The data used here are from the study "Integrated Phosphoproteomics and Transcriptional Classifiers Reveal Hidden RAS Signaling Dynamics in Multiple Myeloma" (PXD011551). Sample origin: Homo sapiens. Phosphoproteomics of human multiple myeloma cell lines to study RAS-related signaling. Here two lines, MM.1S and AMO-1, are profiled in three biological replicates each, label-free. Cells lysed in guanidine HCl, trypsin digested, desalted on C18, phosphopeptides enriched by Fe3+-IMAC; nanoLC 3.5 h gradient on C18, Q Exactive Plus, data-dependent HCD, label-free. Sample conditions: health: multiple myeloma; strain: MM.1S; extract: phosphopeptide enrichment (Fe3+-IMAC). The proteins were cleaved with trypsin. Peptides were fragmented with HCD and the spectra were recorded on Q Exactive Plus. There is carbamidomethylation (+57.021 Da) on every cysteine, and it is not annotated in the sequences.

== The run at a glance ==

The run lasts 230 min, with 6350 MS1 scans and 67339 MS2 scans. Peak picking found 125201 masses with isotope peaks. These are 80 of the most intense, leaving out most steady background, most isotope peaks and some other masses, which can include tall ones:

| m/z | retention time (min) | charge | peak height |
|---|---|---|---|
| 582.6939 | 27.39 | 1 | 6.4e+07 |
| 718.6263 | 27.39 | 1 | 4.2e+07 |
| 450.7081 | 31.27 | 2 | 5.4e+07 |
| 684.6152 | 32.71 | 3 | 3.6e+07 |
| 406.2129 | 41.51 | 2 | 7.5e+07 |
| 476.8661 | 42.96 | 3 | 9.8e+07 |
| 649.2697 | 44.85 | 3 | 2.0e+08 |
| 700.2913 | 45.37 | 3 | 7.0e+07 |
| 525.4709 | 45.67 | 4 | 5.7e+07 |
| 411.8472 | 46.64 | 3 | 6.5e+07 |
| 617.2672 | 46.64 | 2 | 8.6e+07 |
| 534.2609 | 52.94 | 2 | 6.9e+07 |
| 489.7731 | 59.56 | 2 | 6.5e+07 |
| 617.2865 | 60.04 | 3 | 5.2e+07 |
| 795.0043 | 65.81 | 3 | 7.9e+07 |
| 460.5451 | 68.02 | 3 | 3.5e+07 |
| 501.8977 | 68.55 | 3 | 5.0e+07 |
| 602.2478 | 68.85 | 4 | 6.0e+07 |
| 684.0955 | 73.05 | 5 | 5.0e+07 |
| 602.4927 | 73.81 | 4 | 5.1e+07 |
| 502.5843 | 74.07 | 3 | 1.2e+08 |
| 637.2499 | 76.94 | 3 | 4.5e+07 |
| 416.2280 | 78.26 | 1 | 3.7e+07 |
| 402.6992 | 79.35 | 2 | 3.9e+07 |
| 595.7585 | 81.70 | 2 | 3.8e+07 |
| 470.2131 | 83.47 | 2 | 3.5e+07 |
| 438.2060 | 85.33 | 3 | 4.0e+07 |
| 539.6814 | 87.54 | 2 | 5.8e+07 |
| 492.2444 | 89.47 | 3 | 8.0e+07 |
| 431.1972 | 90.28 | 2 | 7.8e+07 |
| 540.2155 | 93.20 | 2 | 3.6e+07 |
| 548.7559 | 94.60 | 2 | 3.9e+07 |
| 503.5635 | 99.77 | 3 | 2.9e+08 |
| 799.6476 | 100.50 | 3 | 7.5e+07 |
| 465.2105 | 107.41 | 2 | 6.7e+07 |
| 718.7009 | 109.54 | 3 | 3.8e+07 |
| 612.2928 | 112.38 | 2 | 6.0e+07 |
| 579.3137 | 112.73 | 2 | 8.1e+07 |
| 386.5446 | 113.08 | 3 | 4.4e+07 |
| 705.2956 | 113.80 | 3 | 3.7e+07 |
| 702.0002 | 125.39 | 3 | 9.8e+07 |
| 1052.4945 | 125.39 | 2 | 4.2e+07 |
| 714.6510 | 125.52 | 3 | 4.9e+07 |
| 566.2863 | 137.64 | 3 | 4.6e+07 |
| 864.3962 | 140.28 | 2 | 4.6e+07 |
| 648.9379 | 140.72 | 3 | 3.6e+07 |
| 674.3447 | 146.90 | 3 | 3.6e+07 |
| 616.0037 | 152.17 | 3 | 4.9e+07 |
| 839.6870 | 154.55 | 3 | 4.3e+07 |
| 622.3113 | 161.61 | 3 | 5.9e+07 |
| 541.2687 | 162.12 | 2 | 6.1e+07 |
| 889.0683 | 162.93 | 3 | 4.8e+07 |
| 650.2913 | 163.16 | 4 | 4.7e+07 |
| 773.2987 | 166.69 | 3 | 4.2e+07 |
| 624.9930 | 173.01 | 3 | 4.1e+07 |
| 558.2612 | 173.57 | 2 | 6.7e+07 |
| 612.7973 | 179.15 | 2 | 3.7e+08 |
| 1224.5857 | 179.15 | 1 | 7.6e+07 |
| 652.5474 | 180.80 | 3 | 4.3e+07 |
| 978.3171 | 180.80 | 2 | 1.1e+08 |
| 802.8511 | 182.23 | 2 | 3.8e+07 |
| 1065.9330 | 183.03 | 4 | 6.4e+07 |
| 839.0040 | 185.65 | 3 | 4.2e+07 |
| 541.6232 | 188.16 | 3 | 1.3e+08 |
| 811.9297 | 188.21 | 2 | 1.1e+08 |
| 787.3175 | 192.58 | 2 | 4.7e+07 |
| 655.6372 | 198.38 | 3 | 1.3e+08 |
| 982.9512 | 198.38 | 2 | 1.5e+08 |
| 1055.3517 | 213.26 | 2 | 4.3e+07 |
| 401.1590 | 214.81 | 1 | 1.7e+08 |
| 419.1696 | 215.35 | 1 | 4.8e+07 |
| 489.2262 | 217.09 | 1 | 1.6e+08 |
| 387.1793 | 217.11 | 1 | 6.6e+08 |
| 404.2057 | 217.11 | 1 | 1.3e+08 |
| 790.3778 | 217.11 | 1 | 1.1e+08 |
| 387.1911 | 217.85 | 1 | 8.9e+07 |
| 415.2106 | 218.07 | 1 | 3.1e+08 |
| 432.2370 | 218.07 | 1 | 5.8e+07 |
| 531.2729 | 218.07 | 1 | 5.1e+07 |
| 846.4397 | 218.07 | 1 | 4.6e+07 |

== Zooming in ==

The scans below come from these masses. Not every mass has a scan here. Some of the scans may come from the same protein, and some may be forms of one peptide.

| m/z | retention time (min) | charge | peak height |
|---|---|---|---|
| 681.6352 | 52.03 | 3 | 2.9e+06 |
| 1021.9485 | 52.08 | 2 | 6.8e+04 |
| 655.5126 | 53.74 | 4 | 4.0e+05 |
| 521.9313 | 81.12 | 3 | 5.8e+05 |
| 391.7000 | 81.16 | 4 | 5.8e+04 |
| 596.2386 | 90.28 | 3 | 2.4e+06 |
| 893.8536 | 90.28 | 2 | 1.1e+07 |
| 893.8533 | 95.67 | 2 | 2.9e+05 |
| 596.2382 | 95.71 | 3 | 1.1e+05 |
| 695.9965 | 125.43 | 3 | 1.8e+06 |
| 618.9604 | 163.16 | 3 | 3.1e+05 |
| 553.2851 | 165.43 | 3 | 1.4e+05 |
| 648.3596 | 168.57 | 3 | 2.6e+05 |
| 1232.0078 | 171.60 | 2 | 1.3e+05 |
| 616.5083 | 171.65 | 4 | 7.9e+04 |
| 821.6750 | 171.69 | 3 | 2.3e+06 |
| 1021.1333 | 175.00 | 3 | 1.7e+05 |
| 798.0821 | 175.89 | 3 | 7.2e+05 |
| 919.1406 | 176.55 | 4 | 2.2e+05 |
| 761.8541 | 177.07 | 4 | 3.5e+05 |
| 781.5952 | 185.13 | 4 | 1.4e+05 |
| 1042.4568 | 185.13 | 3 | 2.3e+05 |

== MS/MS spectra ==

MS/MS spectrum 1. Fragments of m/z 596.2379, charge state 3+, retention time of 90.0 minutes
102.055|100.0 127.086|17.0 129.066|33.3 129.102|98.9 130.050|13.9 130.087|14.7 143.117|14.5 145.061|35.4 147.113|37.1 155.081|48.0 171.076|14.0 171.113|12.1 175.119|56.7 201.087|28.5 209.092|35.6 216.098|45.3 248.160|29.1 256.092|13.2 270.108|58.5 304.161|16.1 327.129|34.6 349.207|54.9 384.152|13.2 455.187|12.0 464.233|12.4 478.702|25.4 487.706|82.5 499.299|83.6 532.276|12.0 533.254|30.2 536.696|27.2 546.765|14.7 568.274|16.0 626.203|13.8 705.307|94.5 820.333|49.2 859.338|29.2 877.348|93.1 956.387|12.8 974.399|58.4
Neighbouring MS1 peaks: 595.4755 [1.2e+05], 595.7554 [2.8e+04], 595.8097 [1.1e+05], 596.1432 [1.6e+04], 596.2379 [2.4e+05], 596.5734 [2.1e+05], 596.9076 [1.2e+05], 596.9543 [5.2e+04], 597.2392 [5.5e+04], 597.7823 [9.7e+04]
Peak labels: 147.113 (y1 +K), 248.160 (y2 +T), 349.207 (y3 +T), 464.233 (y4 +D), 536.696 (y10²⁺), 129.066 (b2 +AG), 129.102 (y1-H2O), 130.087 (y1-NH3), 533.254 (y5-H3PO4), 705.307 (y7-H3PO4), 820.333 (y8-H3PO4), 877.348 (y9-H3PO4), 974.399 (y10-H3PO4), 487.706 (y10-H3PO4²⁺), 568.274 (b7-H2O), 127.086 (int PG-CO), 143.117 (int GL-CO), 145.061 (int SG), 155.081 (int PG), 171.113 (int GL), 201.087 (int AE), 216.098 (int SGA), 270.108 (int PGD), 327.129 (int PGDG), 102.055 (immonium E)
Candidate sequences:
- AGLESGAEPGDGDS[Phospho]DTTK [99%]

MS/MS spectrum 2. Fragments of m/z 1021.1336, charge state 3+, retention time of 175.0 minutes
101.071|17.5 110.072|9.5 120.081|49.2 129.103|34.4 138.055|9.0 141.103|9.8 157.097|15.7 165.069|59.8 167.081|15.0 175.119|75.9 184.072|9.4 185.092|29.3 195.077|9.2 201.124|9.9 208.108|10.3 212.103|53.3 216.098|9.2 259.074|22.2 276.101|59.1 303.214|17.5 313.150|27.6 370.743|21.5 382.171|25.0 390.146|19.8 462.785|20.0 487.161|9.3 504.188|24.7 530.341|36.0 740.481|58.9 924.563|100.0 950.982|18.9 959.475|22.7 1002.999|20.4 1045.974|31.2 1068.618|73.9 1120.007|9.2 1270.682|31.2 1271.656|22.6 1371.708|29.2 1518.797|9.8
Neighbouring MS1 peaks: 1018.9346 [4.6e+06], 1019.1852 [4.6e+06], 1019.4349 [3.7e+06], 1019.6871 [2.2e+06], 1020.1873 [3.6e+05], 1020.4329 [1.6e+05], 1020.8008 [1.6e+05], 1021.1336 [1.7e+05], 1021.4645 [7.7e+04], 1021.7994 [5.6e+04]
Peak labels: 175.119 (y1 +R), 303.214 (y2 +K), 530.341 (y5 +GGI), 740.481 (y7 +PL), 370.743 (y7²⁺), 924.563 (y9 +PS), 462.785 (y9²⁺), 1068.618 (y11 +GS), 1270.682 (y13 +SD), 1518.797 (y15 +FT), 1002.999 (y20²⁺), 276.101 (b2 +M[Oxidation]Q), 390.146 (b3 +N), 504.188 (b4 +N), 950.982 (y19-NH3²⁺), 212.103 (b2-CH4SO), 259.074 (b2-NH3), 487.161 (b4-NH3), 157.097 (int PS-CO), 167.081 (int PS-H2O), 185.092 (int PS), 201.124 (int SI), 216.098 (int NT), 313.150 (int PNT), 101.071 (immonium Q), 120.081 (immonium F)
Candidate sequences:
- M[Oxidation]QNNSS[Phospho]PSISPNTSFTSDGSPSPLGGIKR picked at isotope +2 [75%]
- M[Oxidation]QNNSSPS[Phospho]ISPNTSFTSDGSPSPLGGIKR picked at isotope +2 [15%]
- M[Oxidation]QNNS[Phospho]SPSISPNTSFTSDGSPSPLGGIKR picked at isotope +2 [5%]
Too few site-determining ions to place the modification firmly.

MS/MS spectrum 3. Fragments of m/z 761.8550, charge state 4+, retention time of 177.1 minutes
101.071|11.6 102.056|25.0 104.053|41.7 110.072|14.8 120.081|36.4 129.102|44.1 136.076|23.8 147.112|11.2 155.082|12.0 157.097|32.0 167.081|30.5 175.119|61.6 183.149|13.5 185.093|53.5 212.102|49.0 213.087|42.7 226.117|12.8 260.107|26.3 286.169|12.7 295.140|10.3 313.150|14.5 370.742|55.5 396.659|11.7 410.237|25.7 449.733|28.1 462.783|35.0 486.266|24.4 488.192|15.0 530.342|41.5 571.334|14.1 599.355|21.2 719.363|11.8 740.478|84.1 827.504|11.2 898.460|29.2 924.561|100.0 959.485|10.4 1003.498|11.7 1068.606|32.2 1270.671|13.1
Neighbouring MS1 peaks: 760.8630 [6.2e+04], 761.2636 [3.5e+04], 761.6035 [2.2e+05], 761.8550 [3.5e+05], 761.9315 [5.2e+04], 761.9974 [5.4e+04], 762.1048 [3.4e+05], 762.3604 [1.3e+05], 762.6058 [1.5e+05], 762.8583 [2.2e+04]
Peak labels: 175.119 (y1 +R), 530.342 (y5), 740.478 (y7 +PL), 370.742 (y7²⁺), 827.504 (y8 +S), 924.561 (y9 +P), 462.783 (y9²⁺), 1068.606 (y11 +GS), 1270.671 (y13 +SD), 959.485 (y19²⁺), 260.107 (b2 +MQ), 488.192 (b4 +NN), 157.097 (int SP-CO), 167.081 (int SP-H2O), 185.093 (int SP), 212.102 (int PN), 295.140 (int PNT-H2O), 313.150 (int PNT), 101.071 (immonium Q), 104.053 (immonium M), 120.081 (immonium F)
Candidate sequences:
- MQNNSSPSIS[Phospho]PNTSFTSDGSPSPLGGIKR picked at isotope +1 [35%]
- MQNNSS[Phospho]PSISPNTSFTSDGSPSPLGGIKR picked at isotope +1 [35%]
- MQNNSSPS[Phospho]ISPNTSFTSDGSPSPLGGIKR picked at isotope +1 [10%]
- MQNNS[Phospho]SPSISPNTSFTSDGSPSPLGGIKR picked at isotope +1 [5%]
Too few site-determining ions to place the modification firmly.

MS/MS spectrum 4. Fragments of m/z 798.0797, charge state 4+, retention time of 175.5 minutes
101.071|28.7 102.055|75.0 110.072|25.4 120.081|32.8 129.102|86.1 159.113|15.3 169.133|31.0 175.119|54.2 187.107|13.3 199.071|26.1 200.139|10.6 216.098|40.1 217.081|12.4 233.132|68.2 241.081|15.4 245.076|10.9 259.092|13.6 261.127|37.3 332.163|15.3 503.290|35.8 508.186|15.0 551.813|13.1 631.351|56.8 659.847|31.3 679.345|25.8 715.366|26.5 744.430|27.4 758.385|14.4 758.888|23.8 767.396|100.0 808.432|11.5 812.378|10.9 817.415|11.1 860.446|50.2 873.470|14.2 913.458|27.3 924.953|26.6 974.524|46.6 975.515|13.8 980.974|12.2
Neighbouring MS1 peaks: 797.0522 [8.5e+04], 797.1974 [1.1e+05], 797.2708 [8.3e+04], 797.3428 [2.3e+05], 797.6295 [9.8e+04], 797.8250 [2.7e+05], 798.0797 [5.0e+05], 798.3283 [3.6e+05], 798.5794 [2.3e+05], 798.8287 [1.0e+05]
Peak labels: 175.119 (y1 +R), 503.290 (y4 +NTL), 631.351 (y5 +Q), 744.430 (y6 +L), 873.470 (y7 +E), 974.524 (y8 +T), 551.813 (y9²⁺ +K), 659.847 (y11²⁺ +TD), 767.396 (y13²⁺ +SQ), 860.446 (y15²⁺ +SV), 261.127 (b2 +M[Oxidation]L), 332.163 (b3 +A), 715.366 (y12-NH3²⁺), 758.385 (y13-H2O²⁺), 758.888 (y13-NH3²⁺), 980.974 (y17-NH3²⁺), 233.132 (a2), 159.113 (int SV-CO), 187.107 (int SV), 199.071 (int ES-H2O), 216.098 (int SQ), 217.081 (int ES), 241.081 (int EE-H2O), 245.076 (int DE), 259.092 (int EE), 101.071 (immonium Q), 102.055 (immonium E)
Candidate sequences:
- M[Oxidation]LAES[Phospho]DES[Phospho]GDEESVSQTDKTELQNTLR picked at isotope +1 [95%]

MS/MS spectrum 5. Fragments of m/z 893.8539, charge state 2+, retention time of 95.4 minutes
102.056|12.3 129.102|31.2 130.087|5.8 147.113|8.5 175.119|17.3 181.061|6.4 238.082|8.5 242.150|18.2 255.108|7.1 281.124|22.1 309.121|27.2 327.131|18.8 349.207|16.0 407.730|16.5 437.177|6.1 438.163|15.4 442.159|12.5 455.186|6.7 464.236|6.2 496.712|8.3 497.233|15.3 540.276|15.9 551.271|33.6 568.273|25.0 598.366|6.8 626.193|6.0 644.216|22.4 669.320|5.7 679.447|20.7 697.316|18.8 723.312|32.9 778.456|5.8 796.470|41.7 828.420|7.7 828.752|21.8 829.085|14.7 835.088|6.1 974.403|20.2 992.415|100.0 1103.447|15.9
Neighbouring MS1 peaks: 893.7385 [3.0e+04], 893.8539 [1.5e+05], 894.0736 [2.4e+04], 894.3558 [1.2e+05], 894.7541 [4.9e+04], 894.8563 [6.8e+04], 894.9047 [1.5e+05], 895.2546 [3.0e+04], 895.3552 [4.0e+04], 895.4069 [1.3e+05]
Same neutral mass as scan 1, in a different charge state, but 5 min later. A modification may sit on another residue here, which would move the fragments between the two sites. Recurring here: scan 1's y1, y3 and y4.
Peak labels: 147.113 (y1 +K), 349.207 (y3 +TT), 464.236 (y4 +D), 551.271 (y5 +S), 723.312 (y7 +GD), 992.415 (y10 +PGD), 496.712 (y10²⁺), 242.150 (b3 +AGL), 129.102 (y1-H2O), 130.087 (y1-NH3), 974.403 (y10-H2O), 1103.447 (y11-H2O), 497.233 (b6-H3PO4), 568.273 (b7-H3PO4), 697.316 (b8-H3PO4), 327.131 (int PGDG), 442.159 (int PGDGD), 102.056 (immonium E)
Candidate sequences:
- AGLES[Phospho]GAEPGDGDSDTTK [99%]

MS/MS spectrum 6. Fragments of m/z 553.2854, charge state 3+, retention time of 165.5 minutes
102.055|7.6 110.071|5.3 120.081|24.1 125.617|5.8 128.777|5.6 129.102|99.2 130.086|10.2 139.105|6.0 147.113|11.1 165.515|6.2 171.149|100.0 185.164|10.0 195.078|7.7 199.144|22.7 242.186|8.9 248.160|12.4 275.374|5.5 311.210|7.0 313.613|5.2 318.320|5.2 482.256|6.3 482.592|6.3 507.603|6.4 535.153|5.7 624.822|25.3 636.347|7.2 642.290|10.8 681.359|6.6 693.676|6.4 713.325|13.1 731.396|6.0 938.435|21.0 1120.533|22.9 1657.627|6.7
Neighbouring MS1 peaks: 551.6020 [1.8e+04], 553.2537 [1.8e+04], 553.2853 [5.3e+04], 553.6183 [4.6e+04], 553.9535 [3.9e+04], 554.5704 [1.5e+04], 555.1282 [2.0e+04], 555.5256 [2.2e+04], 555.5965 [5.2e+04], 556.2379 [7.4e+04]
Peak labels: 147.113 (y1 +K), 248.160 (y2 +T), 482.256 (y4 +SF), 642.290 (y5 +C), 713.325 (y6 +A), 938.435 (y8 +PQ), 199.144 (b2 +VV), 129.102 (y1-H2O), 130.086 (y1-NH3), 1120.533 (y10-H3PO4), 624.822 (y11-H3PO4²⁺), 681.359 (y12-H3PO4²⁺), 171.149 (a2), 242.186 (int IK), 120.081 (immonium F)
Candidate sequences:
- VVIKLS[Phospho]PQACSFTK [99%]

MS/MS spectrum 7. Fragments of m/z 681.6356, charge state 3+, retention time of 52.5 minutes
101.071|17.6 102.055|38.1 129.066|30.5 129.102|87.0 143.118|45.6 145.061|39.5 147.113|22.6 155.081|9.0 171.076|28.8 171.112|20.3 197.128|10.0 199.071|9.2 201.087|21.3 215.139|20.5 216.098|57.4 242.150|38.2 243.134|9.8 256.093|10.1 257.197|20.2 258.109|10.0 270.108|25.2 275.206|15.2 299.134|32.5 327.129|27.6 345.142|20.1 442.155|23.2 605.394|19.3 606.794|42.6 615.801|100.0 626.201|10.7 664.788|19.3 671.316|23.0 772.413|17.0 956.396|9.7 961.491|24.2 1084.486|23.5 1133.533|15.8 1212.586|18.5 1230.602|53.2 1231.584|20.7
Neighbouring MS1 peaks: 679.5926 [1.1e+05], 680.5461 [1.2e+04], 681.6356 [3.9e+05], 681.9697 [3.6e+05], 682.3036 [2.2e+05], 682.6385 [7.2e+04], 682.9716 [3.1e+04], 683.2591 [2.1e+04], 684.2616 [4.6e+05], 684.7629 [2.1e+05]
Against scan 5, this peptide measures about 256.19 Da heavier. Shared peaks include scan 5's b3 and y1. Moved by the same mass: that scan's y3 to 605.394 (y5 here).
Peak labels: 147.113 (y1 +K), 275.206 (y2 +K), 605.394 (y5 +TTK), 664.788 (y12²⁺), 129.066 (b2 +AG), 242.150 (b3 +L), 129.102 (y1-H2O), 257.197 (y2-H2O), 961.491 (y9-H3PO4), 1133.533 (y11-H3PO4), 1230.602 (y12-H3PO4), 615.801 (y12-H3PO4²⁺), 101.071 (a2), 216.098 (int SGA), 258.109 (int GAE), 270.108 (int PGD), 327.129 (int PGDG), 345.142 (int ESGA), 442.155 (int PGDGD), 102.055 (immonium E)
Candidate sequences:
- AGLESGAEPGDGDS[Phospho]DTTKKK [85%]

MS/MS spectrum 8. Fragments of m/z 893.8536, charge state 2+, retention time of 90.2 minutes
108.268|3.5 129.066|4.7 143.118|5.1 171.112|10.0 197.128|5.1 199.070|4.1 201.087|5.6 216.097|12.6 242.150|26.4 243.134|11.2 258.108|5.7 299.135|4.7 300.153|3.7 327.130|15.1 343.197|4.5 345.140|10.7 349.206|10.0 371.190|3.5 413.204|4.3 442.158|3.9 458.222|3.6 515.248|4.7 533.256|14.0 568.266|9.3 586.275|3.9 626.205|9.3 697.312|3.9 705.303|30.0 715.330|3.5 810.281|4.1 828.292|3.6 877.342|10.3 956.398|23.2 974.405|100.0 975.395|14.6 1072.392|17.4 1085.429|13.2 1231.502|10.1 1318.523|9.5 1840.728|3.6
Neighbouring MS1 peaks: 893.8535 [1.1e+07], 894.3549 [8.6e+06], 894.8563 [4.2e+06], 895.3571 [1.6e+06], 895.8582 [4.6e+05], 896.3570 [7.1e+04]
Relative to scan 7, this peptide measures about 256.19 Da lighter. Recurring here: that scan's b2 and b3. Shifted by that mass: scan 7's y5 to 349.206 (y3 here).
Peak labels: 349.206 (y3 +TTK), 1072.392 (y10), 129.066 (b2 +AG), 242.150 (b3 +L), 371.190 (b4 +E), 458.222 (b5 +S), 515.248 (b6 +G), 586.275 (b7 +A), 715.330 (b8 +E), 533.256 (y5-H3PO4), 705.303 (y7-H3PO4), 877.342 (y9-H3PO4), 974.405 (y10-H3PO4), 1231.502 (y13-H3PO4), 1318.523 (y14-H3PO4), 568.266 (b7-H2O), 697.312 (b8-H2O), 343.197 (a4), 143.118 (int GL-CO), 171.112 (int GL), 201.087 (int AE), 216.097 (int SGA), 243.134 (int LE), 258.108 (int GAE), 300.153 (int GLE), 327.130 (int PGDG), 345.140 (int ESGA), 442.158 (int PGDGD)
Candidate sequences:
- AGLESGAEPGDGDS[Phospho]DTTK [90%]

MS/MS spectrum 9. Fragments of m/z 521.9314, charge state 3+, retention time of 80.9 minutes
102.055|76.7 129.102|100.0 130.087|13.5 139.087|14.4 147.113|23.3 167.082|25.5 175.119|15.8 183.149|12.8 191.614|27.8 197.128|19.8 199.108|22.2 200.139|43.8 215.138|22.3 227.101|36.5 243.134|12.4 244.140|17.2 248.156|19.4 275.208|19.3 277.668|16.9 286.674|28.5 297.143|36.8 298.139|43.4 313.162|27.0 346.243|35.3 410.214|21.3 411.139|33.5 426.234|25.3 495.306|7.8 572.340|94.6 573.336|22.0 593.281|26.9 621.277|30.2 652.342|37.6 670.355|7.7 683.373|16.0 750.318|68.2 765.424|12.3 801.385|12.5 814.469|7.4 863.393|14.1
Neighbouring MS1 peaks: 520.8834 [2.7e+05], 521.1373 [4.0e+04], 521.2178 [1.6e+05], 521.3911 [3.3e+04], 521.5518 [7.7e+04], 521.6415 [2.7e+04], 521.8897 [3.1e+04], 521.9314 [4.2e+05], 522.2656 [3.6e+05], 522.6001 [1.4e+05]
Peak labels: 147.113 (y1 +K), 275.208 (y2 +K), 346.243 (y3 +A), 572.340 (y5 +PE), 286.674 (y5²⁺), 814.469 (y7 +LE), 244.140 (b2 +SR), 411.139 (b3 +S[Phospho]), 621.277 (b5 +PL), 750.318 (b6 +E), 863.393 (b7 +L), 129.102 (y1-H2O), 130.087 (y1-NH3), 277.668 (y5-H2O²⁺), 683.373 (y6-H2O), 313.162 (b3-H3PO4), 410.214 (b4-H3PO4), 652.342 (b6-H3PO4), 765.424 (b7-H3PO4), 593.281 (a5), 199.108 (int EP-CO), 200.139 (int AK), 215.138 (int LE-CO), 227.101 (int EP), 243.134 (int LE), 298.139 (int PEA), 426.234 (int PEAK), 102.055 (immonium E)
Candidate sequences:
- SRS[Phospho]PLELEPEAKK [98%]

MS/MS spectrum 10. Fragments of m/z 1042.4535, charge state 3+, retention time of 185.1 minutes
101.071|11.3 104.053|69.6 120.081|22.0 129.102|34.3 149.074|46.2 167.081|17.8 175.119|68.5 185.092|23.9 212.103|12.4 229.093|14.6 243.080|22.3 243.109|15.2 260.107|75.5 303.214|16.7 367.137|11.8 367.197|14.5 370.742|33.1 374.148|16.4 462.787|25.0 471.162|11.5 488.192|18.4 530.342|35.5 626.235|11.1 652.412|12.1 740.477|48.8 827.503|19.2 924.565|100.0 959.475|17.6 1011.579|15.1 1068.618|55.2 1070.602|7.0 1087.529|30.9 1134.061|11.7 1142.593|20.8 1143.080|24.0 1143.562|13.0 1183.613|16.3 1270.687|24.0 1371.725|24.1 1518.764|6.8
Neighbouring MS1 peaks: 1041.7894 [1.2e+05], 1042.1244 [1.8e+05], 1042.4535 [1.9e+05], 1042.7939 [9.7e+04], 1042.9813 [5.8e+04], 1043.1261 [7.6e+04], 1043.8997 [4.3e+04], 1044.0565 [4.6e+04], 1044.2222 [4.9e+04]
Peak labels: 175.119 (y1 +R), 303.214 (y2 +K), 530.342 (y5 +GGI), 740.477 (y7 +PL), 370.742 (y7²⁺), 827.503 (y8 +S), 924.565 (y9 +P), 462.787 (y9²⁺), 1011.579 (y10 +S), 1068.618 (y11 +G), 1270.687 (y13 +SD), 1371.725 (y14 +T), 959.475 (y19²⁺), 260.107 (b2 +MQ), 374.148 (b3 +N), 488.192 (b4 +N), 1142.593 (y23-H3PO4²⁺), 243.080 (b2-NH3), 471.162 (b4-NH3), 167.081 (int PS-H2O), 185.092 (int PS), 212.103 (int PN), 229.093 (int NN), 243.109 (int QN), 101.071 (immonium Q), 104.053 (immonium M), 120.081 (immonium F)
Candidate sequences:
- MQNNSS[Phospho]PSIS[Phospho]PNTSFTSDGSPSPLGGIKR picked at isotope +2 [65%]
- MQNNSS[Phospho]PS[Phospho]ISPNTSFTSDGSPSPLGGIKR picked at isotope +2 [15%]
- MQNNSSPS[Phospho]IS[Phospho]PNTSFTSDGSPSPLGGIKR picked at isotope +2 [5%]
- MQNNS[Phospho]SPSIS[Phospho]PNTSFTSDGSPSPLGGIKR picked at isotope +2 [5%]
Too few site-determining ions to place the modification firmly.

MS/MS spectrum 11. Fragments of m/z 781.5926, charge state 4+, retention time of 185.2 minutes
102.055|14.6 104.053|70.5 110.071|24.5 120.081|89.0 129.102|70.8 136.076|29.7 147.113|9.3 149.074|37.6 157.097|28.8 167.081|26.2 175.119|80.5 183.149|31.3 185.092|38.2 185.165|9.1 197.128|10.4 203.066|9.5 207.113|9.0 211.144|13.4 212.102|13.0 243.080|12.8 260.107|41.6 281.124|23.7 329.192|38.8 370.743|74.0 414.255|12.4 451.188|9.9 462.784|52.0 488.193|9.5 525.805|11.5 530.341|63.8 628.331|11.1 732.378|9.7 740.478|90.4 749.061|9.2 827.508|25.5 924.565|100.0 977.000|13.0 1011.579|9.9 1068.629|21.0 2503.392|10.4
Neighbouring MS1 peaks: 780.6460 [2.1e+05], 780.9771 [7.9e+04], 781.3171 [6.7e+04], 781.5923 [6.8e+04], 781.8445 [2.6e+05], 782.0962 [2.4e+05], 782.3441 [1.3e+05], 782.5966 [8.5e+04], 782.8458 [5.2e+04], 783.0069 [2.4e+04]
Peak labels: 175.119 (y1 +R), 530.341 (y5), 740.478 (y7 +PL), 370.743 (y7²⁺), 827.508 (y8 +S), 414.255 (y8²⁺), 924.565 (y9 +P), 462.784 (y9²⁺), 1068.629 (y11 +GS), 260.107 (b2 +MQ), 488.193 (b4 +NN), 525.805 (y11-H2O²⁺), 243.080 (b2-NH3), 157.097 (int PS-CO), 167.081 (int PS-H2O), 183.149 (int PL-CO), 185.092 (int PS), 203.066 (int SD), 211.144 (int PL), 212.102 (int PN), 104.053 (immonium M), 120.081 (immonium F)
Candidate sequences:
- MQNNSS[Phospho]PSIS[Phospho]PNTSFTSDGSPSPLGGIKR [25%]
- MQNNSSPSIS[Phospho]PNTS[Phospho]FTSDGSPSPLGGIKR [5%]
- MQNNSS[Phospho]PSISPNTS[Phospho]FTSDGSPSPLGGIKR [5%]
- MQNNSSPS[Phospho]IS[Phospho]PNTSFTSDGSPSPLGGIKR [5%]
Too few site-determining ions to place the modification firmly.

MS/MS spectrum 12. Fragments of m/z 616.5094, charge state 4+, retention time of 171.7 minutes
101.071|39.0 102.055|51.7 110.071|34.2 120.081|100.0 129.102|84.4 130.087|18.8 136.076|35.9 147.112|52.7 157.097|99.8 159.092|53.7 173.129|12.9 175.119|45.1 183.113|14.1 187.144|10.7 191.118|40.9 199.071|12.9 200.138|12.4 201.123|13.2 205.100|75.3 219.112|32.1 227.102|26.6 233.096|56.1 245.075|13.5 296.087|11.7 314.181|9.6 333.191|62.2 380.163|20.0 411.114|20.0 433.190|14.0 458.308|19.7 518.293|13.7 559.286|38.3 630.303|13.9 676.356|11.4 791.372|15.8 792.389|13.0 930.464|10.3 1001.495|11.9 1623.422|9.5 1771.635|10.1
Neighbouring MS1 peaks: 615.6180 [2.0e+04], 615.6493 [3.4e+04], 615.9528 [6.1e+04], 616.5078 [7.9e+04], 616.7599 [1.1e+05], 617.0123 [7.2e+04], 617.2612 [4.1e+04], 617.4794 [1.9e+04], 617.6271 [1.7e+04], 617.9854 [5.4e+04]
Peak labels: 147.112 (y1 +K), 333.191 (y2 +W), 559.286 (y4 +PE), 930.464 (y7 +KNE), 1001.495 (y8 +A), 630.303 (y10²⁺ +EE), 233.096 (b2 +TM), 380.163 (b3 +F), 129.102 (y1-H2O), 130.087 (y1-NH3), 433.190 (b4-H2O), 205.100 (a2), 191.118 (int FA-CO), 200.138 (int AK), 219.112 (int FA), 227.102 (int EP), 245.075 (int DE), 314.181 (int AKN), 101.071 (immonium Q), 102.055 (immonium E), 120.081 (immonium F), 159.092 (immonium W)
Candidate sequences:
- TMFAQVES[Phospho]DDEEAKNEPEWK [90%]

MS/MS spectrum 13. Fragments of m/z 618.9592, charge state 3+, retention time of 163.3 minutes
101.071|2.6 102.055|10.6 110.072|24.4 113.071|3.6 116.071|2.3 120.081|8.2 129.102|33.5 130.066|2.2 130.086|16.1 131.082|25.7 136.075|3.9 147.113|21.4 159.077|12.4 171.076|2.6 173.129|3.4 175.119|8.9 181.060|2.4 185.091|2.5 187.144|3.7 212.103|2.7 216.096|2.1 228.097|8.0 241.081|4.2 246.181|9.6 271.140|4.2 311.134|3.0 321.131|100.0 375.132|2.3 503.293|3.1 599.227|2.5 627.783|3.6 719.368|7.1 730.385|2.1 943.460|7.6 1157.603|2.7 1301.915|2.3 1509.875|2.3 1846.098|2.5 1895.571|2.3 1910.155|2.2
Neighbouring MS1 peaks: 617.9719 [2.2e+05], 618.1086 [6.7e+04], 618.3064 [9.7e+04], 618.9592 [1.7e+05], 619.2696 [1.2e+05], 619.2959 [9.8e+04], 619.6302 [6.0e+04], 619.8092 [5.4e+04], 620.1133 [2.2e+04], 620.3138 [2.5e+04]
Peak labels: 147.113 (y1 +K), 246.181 (y2 +V), 173.129 (y3²⁺ +V), 719.368 (y6 +CVD), 943.460 (y8 +SH), 1157.603 (y10 +TL), 159.077 (b2 +SA), 129.102 (y1-H2O), 130.086 (y1-NH3), 228.097 (b3-H3PO4), 131.082 (a2), 375.132 (int CVD), 110.072 (immonium H)
Candidate sequences:
- SAS[Phospho]ATSLTLSHCVDVVK [50%]
- SASATS[Phospho]LTLSHCVDVVK [25%]
- SASAT[Phospho]SLTLSHCVDVVK [20%]
Too few site-determining ions to place the modification firmly.

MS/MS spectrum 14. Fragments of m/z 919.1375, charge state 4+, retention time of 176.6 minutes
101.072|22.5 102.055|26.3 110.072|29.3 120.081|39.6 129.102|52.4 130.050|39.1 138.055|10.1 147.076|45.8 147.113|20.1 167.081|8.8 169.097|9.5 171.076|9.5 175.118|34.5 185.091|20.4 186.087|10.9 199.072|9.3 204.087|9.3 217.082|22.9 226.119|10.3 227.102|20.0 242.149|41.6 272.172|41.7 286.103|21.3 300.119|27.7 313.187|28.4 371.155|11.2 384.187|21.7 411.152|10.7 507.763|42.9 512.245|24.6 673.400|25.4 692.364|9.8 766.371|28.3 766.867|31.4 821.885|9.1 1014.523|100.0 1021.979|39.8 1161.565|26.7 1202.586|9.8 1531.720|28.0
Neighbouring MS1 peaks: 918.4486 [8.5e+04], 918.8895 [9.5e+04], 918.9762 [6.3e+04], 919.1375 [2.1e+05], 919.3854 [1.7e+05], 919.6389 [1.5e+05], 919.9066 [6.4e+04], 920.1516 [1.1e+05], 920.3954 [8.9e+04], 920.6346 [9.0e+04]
Peak labels: 175.118 (y1 +R), 272.172 (y2 +P), 673.400 (y6), 1014.523 (y9 +PED), 507.763 (y9²⁺), 1531.720 (y14), 766.371 (y14²⁺), 1021.979 (y19²⁺), 217.082 (b2 +TD), 821.885 (y15-NH3²⁺), 199.072 (b2-H2O), 286.103 (b3-H2O), 167.081 (int PS-H2O), 185.091 (int PS), 186.087 (int GQ), 226.119 (int QP), 227.102 (int PE), 300.119 (int PSD), 371.155 (int PSDA), 384.187 (int PTGQ), 512.245 (int PTGQQ), 101.072 (immonium Q), 102.055 (immonium E), 120.081 (immonium F), 766.867 (y14²⁺+i)
Candidate sequences:
- TDSFSSMTSDSDTTS[Phospho]PTGQQPSDAFPEDSSKVPR picked at isotope +1 [15%]
- TDS[Phospho]FSSMTSDSDTTSPTGQQPSDAFPEDSSKVPR picked at isotope +1 [10%]
- TDSFSS[Phospho]MTSDSDTTSPTGQQPSDAFPEDSSKVPR picked at isotope +1 [5%]
- TDSFSSMTS[Phospho]DSDTTSPTGQQPSDAFPEDSSKVPR picked at isotope +1 [5%]
Too few site-determining ions to place the modification firmly.

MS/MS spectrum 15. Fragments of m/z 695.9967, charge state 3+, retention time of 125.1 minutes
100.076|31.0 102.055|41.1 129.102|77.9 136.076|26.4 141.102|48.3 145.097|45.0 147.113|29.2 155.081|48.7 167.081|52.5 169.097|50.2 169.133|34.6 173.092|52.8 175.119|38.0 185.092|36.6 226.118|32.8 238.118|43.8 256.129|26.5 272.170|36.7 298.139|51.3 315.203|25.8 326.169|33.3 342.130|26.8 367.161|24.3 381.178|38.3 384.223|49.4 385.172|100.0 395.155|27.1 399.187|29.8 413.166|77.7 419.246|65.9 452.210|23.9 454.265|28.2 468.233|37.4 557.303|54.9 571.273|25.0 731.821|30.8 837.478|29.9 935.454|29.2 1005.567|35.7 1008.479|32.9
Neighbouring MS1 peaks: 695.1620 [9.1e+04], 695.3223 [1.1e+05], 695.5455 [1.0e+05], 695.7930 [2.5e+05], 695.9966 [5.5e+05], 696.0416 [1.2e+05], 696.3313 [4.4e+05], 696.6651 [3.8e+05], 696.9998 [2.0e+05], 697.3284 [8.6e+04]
Peak labels: no ion series assigned
Candidate sequences: no peptide assigned

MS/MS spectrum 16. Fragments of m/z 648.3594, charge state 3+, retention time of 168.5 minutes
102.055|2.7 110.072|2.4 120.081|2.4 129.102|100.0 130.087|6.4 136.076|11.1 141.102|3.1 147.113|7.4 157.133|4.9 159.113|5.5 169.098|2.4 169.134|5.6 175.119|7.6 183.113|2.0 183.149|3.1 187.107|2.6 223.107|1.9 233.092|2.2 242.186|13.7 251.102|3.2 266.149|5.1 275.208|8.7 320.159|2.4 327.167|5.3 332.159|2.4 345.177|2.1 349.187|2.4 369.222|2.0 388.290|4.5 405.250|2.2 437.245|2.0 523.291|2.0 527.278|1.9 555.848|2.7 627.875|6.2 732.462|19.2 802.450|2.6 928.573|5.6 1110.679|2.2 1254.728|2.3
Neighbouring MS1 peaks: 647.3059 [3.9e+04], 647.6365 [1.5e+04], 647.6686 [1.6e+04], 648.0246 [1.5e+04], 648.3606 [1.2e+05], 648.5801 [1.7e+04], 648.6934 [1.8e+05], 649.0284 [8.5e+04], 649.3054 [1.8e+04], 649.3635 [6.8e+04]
Peak labels: 147.113 (y1 +K), 275.208 (y2 +K), 388.290 (y3 +L), 732.462 (y7), 928.573 (y9 +PV), 242.186 (b2 +IK), 405.250 (b3 +Y), 129.102 (y1-H2O), 130.087 (y1-NH3), 1110.679 (y11-H3PO4), 555.848 (y11-H3PO4²⁺), 1254.728 (y13-H3PO4), 627.875 (y13-H3PO4²⁺), 802.450 (y16-H3PO4²⁺), 345.177 (int VSAS), 136.076 (immonium Y)
Candidate sequences:
- IKYSVGSLS[Phospho]PVSASVLKK [98%]

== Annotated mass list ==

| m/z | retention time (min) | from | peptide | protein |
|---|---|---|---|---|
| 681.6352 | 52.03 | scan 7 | AGLESGAEPGDGDS[Phospho]DTTKKK | DKC1 |
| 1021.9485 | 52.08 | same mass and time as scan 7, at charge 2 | AGLESGAEPGDGDS[Phospho]DTTKKK | DKC1 |
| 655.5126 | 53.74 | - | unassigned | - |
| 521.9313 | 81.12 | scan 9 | SRS[Phospho]PLELEPEAKK | DDB2 |
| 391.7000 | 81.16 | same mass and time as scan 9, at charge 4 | SRS[Phospho]PLELEPEAKK | DDB2 |
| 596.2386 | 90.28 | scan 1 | AGLESGAEPGDGDS[Phospho]DTTK | DKC1 |
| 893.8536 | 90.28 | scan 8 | AGLESGAEPGDGDS[Phospho]DTTK | DKC1 |
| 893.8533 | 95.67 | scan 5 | AGLES[Phospho]GAEPGDGDSDTTK | DKC1 |
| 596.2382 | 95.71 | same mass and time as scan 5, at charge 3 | AGLES[Phospho]GAEPGDGDSDTTK | DKC1 |
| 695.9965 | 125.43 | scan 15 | unassigned | - |
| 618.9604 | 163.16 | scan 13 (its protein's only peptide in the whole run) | SAS[Phospho]ATSLTLSHCVDVVK (site uncertain) | ATG16L2 (rests on one peptide) |
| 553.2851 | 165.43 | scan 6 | VVIKLS[Phospho]PQACSFTK | ZNF318 |
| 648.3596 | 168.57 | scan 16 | IKYSVGSLS[Phospho]PVSASVLKK | DBF4 |
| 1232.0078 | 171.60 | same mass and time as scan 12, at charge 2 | TMFAQVES[Phospho]DDEEAKNEPEWK | WDR70 |
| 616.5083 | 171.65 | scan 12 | TMFAQVES[Phospho]DDEEAKNEPEWK | WDR70 |
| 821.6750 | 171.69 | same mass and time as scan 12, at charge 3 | TMFAQVES[Phospho]DDEEAKNEPEWK | WDR70 |
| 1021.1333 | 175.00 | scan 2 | M[Oxidation]QNNSS[Phospho]PSISPNTSFTSDGSPSPLGGIKR picked at isotope +2 (site uncertain) | XRN2 |
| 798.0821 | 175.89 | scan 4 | M[Oxidation]LAES[Phospho]DES[Phospho]GDEESVSQTDKTELQNTLR picked at isotope +1 | OSBP |
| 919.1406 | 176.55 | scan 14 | TDSFSSMTSDSDTTS[Phospho]PTGQQPSDAFPEDSSKVPR picked at isotope +1 (only a guess) | ARHGAP25, if the peptide is right |
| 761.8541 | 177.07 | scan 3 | MQNNSSPSIS[Phospho]PNTSFTSDGSPSPLGGIKR picked at isotope +1 (site uncertain) | XRN2 |
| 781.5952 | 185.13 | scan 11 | MQNNSS[Phospho]PSIS[Phospho]PNTSFTSDGSPSPLGGIKR (only a guess) | XRN2, if the peptide is right |
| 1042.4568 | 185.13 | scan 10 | MQNNSS[Phospho]PSIS[Phospho]PNTSFTSDGSPSPLGGIKR picked at isotope +2 (site uncertain) | XRN2 |

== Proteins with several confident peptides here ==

- Scans 1, 5, 7 and 8: 2 peptides of H/ACA ribonucleoprotein complex subunit DKC1 (DKC1, O60832). These scans cover residues 481-500 of its 514 residues.